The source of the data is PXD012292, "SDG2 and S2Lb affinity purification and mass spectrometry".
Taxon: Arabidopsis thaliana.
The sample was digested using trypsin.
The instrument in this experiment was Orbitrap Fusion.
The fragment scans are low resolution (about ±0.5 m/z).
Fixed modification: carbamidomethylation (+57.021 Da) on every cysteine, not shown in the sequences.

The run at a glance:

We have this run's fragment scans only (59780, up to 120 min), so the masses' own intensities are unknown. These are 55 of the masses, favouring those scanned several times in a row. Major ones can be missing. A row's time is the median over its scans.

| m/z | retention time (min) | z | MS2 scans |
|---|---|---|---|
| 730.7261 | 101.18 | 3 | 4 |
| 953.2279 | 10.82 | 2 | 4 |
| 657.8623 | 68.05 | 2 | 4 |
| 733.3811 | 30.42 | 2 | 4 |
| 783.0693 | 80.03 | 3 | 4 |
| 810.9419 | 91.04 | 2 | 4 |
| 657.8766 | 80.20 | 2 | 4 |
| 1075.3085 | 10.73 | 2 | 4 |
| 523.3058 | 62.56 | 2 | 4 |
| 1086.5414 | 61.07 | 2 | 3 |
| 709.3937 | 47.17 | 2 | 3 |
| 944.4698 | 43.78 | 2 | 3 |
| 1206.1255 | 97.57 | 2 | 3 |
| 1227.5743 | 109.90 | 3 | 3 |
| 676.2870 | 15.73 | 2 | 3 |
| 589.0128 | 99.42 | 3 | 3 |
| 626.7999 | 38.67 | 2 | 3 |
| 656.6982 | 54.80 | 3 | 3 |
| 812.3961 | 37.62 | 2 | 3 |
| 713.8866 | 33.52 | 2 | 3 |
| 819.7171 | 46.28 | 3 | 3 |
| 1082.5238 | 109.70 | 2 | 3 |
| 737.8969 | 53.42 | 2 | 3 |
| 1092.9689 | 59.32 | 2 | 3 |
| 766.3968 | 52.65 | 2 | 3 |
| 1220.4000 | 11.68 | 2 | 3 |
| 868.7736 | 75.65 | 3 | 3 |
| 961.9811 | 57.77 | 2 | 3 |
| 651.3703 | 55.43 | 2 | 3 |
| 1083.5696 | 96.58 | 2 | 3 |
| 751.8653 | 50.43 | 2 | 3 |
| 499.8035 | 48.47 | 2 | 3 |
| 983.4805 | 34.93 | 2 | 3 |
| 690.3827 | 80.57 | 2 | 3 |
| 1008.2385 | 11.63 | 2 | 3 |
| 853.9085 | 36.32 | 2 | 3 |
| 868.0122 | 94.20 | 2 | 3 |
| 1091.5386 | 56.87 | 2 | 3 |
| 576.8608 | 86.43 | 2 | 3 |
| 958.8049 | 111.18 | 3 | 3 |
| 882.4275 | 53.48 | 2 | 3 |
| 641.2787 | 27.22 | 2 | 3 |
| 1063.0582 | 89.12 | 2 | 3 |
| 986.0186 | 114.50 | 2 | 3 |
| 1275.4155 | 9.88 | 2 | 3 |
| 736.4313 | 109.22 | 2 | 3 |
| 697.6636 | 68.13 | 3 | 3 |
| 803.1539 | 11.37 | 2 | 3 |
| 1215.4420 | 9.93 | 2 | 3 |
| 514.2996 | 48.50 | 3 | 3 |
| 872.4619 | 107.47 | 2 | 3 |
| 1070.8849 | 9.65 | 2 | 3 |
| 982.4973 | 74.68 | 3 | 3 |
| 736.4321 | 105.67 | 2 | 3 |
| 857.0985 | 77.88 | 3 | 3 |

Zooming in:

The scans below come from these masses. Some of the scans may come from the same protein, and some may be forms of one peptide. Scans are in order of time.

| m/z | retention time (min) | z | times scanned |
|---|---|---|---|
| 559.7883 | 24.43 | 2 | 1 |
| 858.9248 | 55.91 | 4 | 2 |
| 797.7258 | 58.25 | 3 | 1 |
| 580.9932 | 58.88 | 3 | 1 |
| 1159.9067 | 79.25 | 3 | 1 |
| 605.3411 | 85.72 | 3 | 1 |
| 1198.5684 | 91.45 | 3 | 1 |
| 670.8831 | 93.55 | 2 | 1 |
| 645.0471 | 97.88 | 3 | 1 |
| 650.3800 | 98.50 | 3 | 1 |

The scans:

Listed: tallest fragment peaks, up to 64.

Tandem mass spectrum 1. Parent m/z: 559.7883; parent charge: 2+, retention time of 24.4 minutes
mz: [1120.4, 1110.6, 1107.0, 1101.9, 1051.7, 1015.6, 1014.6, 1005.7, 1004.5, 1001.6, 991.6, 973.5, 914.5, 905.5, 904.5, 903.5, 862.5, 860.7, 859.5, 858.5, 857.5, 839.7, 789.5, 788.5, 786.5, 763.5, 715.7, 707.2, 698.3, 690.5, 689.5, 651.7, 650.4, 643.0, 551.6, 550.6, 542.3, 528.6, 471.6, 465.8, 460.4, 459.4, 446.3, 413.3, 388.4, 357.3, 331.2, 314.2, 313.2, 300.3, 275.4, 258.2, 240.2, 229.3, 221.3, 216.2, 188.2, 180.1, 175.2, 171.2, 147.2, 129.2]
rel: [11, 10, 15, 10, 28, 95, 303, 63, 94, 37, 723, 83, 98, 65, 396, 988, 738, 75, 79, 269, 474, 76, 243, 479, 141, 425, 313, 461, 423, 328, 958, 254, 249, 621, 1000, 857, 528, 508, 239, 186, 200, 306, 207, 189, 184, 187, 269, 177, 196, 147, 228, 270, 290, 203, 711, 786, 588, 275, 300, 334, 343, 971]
Peak assignments: 147.2 = y1 +K | 275.4 = y2 +Q | 388.4 = y3 +I | 459.4 = y4 +A | 689.5 = y6 +TE | 788.5 = y7 +V | 903.5 = y8 +D | 1004.5 = y9 +T | 216.2 = b2 +NT | 331.2 = b3 +D | 129.2 = y1-H2O | 258.2 = y2-NH3 | 313.2 = b3-H2O | 413.3 = b4-NH3 | 188.2 = a2 | 550.6 = precursor-H2O²⁺ | 690.5 = y6 isotope | 789.5 = y7 isotope | 904.5 = y8 isotope | 1005.7 = y9 isotope
Putative IDs:
1. NTDVTEAIQK	99%

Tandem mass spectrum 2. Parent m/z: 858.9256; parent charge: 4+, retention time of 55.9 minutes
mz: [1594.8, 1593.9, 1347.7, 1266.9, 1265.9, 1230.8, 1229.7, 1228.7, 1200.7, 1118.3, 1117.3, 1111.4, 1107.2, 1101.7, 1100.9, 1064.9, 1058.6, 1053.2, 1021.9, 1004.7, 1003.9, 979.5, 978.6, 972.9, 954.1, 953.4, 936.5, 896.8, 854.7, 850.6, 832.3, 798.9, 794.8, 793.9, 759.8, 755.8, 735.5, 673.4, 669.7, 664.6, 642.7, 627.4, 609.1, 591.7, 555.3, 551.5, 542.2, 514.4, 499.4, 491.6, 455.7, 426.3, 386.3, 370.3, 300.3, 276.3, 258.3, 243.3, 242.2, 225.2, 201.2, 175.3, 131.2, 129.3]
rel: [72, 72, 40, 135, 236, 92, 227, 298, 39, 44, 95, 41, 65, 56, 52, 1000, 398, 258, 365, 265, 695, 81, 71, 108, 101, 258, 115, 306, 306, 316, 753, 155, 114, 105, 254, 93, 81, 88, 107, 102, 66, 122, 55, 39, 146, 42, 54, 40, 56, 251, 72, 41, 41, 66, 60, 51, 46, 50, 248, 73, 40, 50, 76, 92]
Peak assignments: 175.3 = y1 +R | 551.5 = y5 | 276.3 = y5²⁺ | 832.3 = y14²⁺ | 555.3 = y14³⁺ | 896.8 = y15²⁺ +E | 953.4 = y16²⁺ +L | 1003.9 = y17²⁺ +T | 669.7 = y17³⁺ | 1053.2 = y18²⁺ +V | 1117.3 = y19²⁺ +Q | 1265.9 = y22²⁺ +PAE | 978.6 = y25³⁺ +QFK | 1021.9 = y26³⁺ +E | 242.2 = b2 +LQ | 370.3 = b3 +Q | 499.4 = b4 +E | 627.4 = b5 +Q | 664.6 = b11²⁺ | 225.2 = b2-NH3
Putative IDs:
1. LQQEQFKPAEQVTLEPFERDHACVVGGYR picked at isotope +1	95%

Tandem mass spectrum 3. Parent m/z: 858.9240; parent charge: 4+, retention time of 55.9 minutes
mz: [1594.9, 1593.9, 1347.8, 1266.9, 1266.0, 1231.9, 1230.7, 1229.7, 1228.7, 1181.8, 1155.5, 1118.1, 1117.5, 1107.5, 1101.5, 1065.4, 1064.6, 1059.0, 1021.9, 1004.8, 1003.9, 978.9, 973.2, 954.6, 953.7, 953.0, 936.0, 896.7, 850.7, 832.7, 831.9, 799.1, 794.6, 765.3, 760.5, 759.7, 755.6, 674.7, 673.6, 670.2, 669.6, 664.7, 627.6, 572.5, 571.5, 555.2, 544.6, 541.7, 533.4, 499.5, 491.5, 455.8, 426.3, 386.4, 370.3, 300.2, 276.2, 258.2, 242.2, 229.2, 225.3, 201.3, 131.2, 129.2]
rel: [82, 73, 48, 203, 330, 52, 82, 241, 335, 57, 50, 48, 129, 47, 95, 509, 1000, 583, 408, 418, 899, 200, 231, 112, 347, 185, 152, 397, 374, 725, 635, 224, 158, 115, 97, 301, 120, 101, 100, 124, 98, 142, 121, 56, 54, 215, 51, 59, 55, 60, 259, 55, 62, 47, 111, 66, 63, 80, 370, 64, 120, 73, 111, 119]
Peak assignments: 276.2 = y5²⁺ | 831.9 = y14²⁺ | 555.2 = y14³⁺ | 896.7 = y15²⁺ +E | 953.0 = y16²⁺ +L | 1003.9 = y17²⁺ +T | 669.6 = y17³⁺ | 1117.5 = y19²⁺ +Q[+0.9840]V | 1266.0 = y22²⁺ +PAE | 978.9 = y25³⁺ +QFK | 1021.9 = y26³⁺ +E | 1064.6 = y27³⁺ +Q | 1107.5 = y28³⁺ +Q | 242.2 = b2 +LQ | 370.3 = b3 +Q | 499.5 = b4 +E | 664.7 = b11²⁺ | 765.3 = b13²⁺ +VT | 533.4 = y5-H2O
Putative IDs:
1. LQQEQFKPAEQ[+0.9840]VTLEPFERDHACVVGGYR	55%
2. LQQEQFKPAEQVTLEPFERDHACVVGGYR picked at isotope +1	25%

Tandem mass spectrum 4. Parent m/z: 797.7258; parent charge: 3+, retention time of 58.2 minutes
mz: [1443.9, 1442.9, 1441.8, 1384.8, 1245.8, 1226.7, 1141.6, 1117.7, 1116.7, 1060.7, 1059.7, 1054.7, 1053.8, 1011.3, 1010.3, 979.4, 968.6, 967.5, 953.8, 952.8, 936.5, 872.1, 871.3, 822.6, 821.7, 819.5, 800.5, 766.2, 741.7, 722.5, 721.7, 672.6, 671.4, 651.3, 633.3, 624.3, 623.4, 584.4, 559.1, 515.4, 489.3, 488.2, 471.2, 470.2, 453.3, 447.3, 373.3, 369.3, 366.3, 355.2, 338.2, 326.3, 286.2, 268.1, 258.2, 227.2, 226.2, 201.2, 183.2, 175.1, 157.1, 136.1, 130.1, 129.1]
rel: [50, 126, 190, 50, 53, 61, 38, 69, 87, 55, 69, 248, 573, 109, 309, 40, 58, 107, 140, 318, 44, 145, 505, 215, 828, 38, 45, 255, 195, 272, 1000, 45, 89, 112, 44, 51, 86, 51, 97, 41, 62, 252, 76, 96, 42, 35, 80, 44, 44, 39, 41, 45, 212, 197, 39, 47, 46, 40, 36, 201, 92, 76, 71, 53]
Peak assignments: none made
Putative IDs: unknown

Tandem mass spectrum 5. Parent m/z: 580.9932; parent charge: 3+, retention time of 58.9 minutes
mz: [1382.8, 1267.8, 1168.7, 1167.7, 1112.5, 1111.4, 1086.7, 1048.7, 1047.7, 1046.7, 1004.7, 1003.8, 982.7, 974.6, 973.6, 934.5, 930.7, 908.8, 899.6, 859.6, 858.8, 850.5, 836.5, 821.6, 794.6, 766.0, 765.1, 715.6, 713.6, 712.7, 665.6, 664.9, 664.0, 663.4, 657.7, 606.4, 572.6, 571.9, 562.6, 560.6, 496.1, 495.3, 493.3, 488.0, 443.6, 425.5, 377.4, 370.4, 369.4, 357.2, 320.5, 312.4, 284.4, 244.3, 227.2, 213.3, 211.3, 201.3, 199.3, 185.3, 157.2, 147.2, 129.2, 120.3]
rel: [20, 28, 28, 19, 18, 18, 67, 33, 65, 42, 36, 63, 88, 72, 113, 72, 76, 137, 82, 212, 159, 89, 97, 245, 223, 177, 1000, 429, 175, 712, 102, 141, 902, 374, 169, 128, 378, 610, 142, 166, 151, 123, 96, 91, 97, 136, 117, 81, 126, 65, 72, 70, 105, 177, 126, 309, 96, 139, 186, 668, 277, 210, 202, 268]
Peak assignments: 147.2 = y1 +K | 836.5 = y7 | 973.6 = y8 +H | 1086.7 = y9 +L | 443.6 = y11³⁺ +NQ | 715.6 = y12²⁺ +T | 765.1 = y13²⁺ +V | 821.6 = y14²⁺ +L | 213.3 = b2 +VL | 312.4 = b3 +V | 129.2 = y1-H2O | 185.3 = a2 | 120.3 = imm(F) | 974.6 = y8 isotope
Putative IDs:
1. VLVTNQLHFLSQVDK	99%

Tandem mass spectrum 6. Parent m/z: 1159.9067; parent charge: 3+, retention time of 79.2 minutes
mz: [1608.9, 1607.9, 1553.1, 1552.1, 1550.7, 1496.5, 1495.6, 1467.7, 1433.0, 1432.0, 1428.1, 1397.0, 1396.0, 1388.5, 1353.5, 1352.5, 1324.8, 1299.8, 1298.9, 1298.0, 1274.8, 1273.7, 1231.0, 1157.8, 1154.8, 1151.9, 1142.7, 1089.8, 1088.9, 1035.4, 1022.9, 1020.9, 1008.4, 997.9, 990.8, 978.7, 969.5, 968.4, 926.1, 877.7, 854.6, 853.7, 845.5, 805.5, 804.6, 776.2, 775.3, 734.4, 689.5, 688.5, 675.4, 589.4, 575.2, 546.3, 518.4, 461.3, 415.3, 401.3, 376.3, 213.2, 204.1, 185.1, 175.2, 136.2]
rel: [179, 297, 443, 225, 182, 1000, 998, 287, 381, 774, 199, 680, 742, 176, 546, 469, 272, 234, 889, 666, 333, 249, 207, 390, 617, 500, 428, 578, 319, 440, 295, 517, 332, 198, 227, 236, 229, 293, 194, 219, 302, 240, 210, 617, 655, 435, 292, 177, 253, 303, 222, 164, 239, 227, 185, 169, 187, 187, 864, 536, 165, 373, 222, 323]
Peak assignments: 175.2 = y1 +R | 675.4 = y5 | 845.5 = y7 +AV | 1008.4 = y8 +Y | 1324.8 = y11 +GCV | 1550.7 = y13 +PE | 1607.9 = y14 +G | 804.6 = y14²⁺ | 968.4 = y17²⁺ +DLV | 1396.0 = y26²⁺ | 1495.6 = y29²⁺ +GAA | 1552.1 = y30²⁺ +L | 213.2 = b2 +VL | 376.3 = b3 +Y | 688.5 = b7 | 775.3 = b8 +S | 877.7 = b18-H2O²⁺ | 185.1 = a2 | 461.3 = a4 | 589.4 = a6 | 546.3 = y4 or b5 | 1352.5 = y25²⁺ or b27²⁺ | 136.2 = imm(Y) | 1608.9 = y14 isotope
Putative IDs:
1. VLYLGAASGTTVSHVSDLVGPEGCVYAVEFSHR	99%

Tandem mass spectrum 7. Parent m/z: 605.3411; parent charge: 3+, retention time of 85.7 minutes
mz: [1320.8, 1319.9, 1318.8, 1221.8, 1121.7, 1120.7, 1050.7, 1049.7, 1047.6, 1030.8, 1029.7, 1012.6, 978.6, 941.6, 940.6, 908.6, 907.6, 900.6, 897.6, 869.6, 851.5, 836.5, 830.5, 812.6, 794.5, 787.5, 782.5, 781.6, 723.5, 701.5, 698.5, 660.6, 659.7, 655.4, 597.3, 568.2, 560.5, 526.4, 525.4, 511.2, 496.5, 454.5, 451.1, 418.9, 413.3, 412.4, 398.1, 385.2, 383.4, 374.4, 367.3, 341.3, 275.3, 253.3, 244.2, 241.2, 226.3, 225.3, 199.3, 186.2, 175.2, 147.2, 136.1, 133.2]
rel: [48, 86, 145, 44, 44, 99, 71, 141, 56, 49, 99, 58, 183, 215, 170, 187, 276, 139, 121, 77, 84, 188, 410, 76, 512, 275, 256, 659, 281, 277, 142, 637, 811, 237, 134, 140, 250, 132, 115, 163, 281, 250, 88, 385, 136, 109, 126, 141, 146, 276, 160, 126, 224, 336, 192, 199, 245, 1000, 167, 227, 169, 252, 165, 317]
Peak assignments: none made
Putative IDs: unidentified

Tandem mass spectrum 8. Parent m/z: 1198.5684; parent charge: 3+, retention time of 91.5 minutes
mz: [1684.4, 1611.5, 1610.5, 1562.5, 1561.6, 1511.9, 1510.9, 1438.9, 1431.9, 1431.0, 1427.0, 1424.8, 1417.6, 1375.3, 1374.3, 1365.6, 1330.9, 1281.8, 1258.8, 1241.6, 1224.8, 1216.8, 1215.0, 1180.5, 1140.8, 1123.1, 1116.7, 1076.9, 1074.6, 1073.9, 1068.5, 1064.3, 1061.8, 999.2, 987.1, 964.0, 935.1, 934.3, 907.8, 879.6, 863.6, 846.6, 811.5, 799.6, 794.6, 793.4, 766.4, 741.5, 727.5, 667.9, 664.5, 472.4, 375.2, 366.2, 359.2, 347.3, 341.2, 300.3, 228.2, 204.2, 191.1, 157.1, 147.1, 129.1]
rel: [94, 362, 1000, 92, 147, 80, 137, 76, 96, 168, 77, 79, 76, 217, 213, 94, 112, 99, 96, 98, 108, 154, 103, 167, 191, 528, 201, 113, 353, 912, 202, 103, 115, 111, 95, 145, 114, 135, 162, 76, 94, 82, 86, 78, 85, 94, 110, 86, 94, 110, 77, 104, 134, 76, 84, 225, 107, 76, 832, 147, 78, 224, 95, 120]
Peak assignments: 147.1 = y1 +K | 664.5 = y6 | 793.4 = y7 +E | 1116.7 = y21²⁺ | 1224.8 = y23²⁺ +N[+0.9840]T | 1281.8 = y24²⁺ +N | 1561.6 = y29²⁺ | 1610.5 = y30²⁺ +P | 1073.9 = y30³⁺ | 1123.1 = y31³⁺ +F | 157.1 = b2 +GV | 228.2 = b3 +A | 375.2 = b4 +F | 472.4 = b5 +P | 846.6 = b8 +TCI | 359.2 = y3-H2O | 347.3 = a4 | 129.1 = a2 or y1-H2O
Putative IDs:
1. GVAFPTCISVNN[+0.9840]TVGHFSPLASDESVLEDGDMVK	30%
2. GVAFPTCISVN[+0.9840]NTVGHFSPLASDESVLEDGDMVK	20%

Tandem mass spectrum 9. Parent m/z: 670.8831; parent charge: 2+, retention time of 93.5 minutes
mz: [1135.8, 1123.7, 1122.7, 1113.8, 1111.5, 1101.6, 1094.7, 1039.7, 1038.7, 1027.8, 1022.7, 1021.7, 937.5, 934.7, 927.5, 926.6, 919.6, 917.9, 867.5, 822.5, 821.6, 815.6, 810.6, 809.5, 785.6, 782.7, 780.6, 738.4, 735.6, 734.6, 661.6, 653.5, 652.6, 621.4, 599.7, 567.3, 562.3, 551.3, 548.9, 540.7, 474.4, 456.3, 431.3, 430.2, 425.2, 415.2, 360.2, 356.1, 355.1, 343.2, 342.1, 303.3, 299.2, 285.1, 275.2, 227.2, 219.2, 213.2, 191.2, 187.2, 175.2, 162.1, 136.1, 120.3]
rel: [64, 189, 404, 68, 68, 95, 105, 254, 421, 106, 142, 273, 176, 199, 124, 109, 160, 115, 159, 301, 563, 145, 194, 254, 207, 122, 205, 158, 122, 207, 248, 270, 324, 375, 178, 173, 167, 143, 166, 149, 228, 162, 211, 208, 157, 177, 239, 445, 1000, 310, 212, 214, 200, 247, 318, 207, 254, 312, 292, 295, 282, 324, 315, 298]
Peak assignments: 175.2 = y1 +R | 474.4 = y4 +SVL | 621.4 = y5 +F | 734.6 = y6 +L | 821.6 = y7 +S | 934.7 = y8 +L | 1021.7 = y9 +S | 1122.7 = y10 +T | 219.2 = b2 +AF | 867.5 = b8 | 456.3 = y4-H2O | 191.2 = a2 | 735.6 = y6 isotope | 822.5 = y7 isotope | 1022.7 = y9 isotope | 1123.7 = y10 isotope
Putative IDs:
1. AFTSLSLFSVLR	99%

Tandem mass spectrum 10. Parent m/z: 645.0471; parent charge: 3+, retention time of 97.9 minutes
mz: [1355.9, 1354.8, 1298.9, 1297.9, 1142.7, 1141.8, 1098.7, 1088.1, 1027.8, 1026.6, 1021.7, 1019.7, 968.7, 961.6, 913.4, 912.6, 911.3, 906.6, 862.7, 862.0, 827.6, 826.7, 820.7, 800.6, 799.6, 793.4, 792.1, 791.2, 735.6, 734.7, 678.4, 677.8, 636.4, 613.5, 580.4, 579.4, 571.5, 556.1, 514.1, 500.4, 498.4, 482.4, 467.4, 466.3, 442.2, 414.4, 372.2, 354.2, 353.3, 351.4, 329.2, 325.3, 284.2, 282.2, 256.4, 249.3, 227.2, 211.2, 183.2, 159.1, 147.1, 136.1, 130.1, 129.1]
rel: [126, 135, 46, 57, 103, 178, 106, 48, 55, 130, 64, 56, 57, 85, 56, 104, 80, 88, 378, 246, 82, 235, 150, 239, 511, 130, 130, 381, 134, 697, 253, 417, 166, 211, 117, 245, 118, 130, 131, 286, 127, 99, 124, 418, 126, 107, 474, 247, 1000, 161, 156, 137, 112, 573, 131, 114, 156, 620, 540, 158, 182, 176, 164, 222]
Peak assignments: 147.1 = y1 +K | 372.2 = y4 +PGA | 500.4 = y5 +K | 613.5 = y6 +I | 799.6 = y7 +W | 912.6 = y8 +I | 1026.6 = y9 +N | 514.1 = y9²⁺ | 1141.8 = y10 +D | 571.5 = y10²⁺ | 414.4 = y11³⁺ +V | 1297.9 = y12 +G | 1354.8 = y13 +G | 677.8 = y13²⁺ | 734.7 = y14²⁺ +L | 791.2 = y15²⁺ +I | 826.7 = y16²⁺ +A | 862.0 = y17²⁺ +A | 211.2 = b2 +[+26.0157]-LA | 282.2 = b3 +A | 353.3 = b4 +A | 466.3 = b5 +I | 579.4 = b6 +L | 636.4 = b7 +G | 1021.7 = b11 | 129.1 = y1-H2O | 482.4 = y5-H2O | 183.2 = a2 | 325.3 = a4 | 159.1 = imm(W) | 467.4 = b5 isotope | 580.4 = b6 isotope | 800.6 = y7 isotope | 913.4 = y8 isotope | 1027.8 = y9 isotope | 1142.7 = y10 isotope | 1298.9 = y12 isotope | 1355.9 = y13 isotope
Putative IDs:
1. [+26.0157]-LAAAILGGVDNIWIKPGAK	85%

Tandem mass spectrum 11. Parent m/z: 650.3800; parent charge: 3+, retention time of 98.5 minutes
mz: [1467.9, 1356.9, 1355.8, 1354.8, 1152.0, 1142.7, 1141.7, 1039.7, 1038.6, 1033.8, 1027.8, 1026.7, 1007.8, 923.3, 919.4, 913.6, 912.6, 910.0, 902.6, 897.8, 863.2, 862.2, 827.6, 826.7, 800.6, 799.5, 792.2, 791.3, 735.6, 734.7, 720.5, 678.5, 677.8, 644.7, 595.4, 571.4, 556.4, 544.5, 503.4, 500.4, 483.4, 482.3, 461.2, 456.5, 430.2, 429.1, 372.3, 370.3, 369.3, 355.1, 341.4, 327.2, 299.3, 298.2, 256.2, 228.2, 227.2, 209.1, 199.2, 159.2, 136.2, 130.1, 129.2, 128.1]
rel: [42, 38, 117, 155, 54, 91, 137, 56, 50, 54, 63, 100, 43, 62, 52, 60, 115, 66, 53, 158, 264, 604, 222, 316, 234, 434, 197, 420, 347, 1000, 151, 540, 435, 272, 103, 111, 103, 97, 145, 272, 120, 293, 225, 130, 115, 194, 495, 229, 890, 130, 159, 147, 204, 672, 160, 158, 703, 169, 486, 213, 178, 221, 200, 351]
Relative to scan 10, this peptide measures about 16.00 Da heavier. Shared peaks include that scan's y10, y10²⁺, y13, y13²⁺, y14²⁺, y15²⁺, y16²⁺ and y17²⁺. Moved by the same mass: scan 10's b2 to 227.2, b3 to 298.2, b4 to 369.3, b5 to 482.3, b6 to 595.4.
Peak assignments: 372.3 = y4 | 500.4 = y5 +K | 799.5 = y7 +WI | 912.6 = y8 +I | 1026.7 = y9 +N | 1141.7 = y10 +D | 571.4 = y10²⁺ | 1354.8 = y13 +GGV | 677.8 = y13²⁺ | 1467.9 = y14 +L | 734.7 = y14²⁺ | 791.3 = y15²⁺ +I | 826.7 = y16²⁺ +A | 862.2 = y17²⁺ +A | 897.8 = y18²⁺ +A | 227.2 = b2 +[+42.0106]-LA | 298.2 = b3 +A | 369.3 = b4 +A | 482.3 = b5 +I | 595.4 = b6 +L | 130.1 = y1-NH3 | 209.1 = b2-H2O | 128.1 = a1 | 199.2 = a2 | 644.7 = precursor-H2O³⁺ | 159.2 = imm(W) | 370.3 = b4 isotope | 483.4 = b5 isotope | 800.6 = y7 isotope | 913.6 = y8 isotope | 1027.8 = y9 isotope | 1142.7 = y10 isotope | 1355.8 = y13 isotope
Putative IDs:
1. [+42.0106]-LAAAILGGVDNIWIKPGAK	80%

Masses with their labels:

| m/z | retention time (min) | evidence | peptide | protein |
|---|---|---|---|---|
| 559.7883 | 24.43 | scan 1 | NTDVTEAIQK | EBP1 |
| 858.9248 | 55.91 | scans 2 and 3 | LQQEQFKPAEQVTLEPFERDHACVVGGYR picked at isotope +1 | FIB1 (or a close relative) |
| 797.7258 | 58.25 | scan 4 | unassigned | - |
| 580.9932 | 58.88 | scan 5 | VLVTNQLHFLSQVDK | ABCC1 |
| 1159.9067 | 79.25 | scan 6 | VLYLGAASGTTVSHVSDLVGPEGCVYAVEFSHR | FIB1 (or a close relative) |
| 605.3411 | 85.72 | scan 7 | unassigned | - |
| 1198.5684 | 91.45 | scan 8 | GVAFPTCISVNN[+0.9840]TVGHFSPLASDESVLEDGDMVK (only a guess) | EBP1, if the peptide is right |
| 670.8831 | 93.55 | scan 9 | AFTSLSLFSVLR | ABCC1 |
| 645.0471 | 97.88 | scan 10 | [+26.0157]-LAAAILGGVDNIWIKPGAK | FIB1 (or a close relative) |
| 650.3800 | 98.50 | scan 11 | [+42.0106]-LAAAILGGVDNIWIKPGAK (uncertain) | FIB1 (or a close relative), if the peptide is right |

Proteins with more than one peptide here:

- Scans 2, 6 and 10: 3 peptides of rRNA 2'-O-methyltransferase fibrillarin 1 (FIB1, Q9FEF8). These scans cover residues 128-179 and 270-298 of its 308 residues. Each could also come from a close relative. Scans 3 and 11 may belong here too.
- Scans 5 and 9: 2 peptides of ABC transporter C family member 1 (ABCC1, Q9C8G9). These scans cover residues 556-567 and 793-807 of its 1622 residues.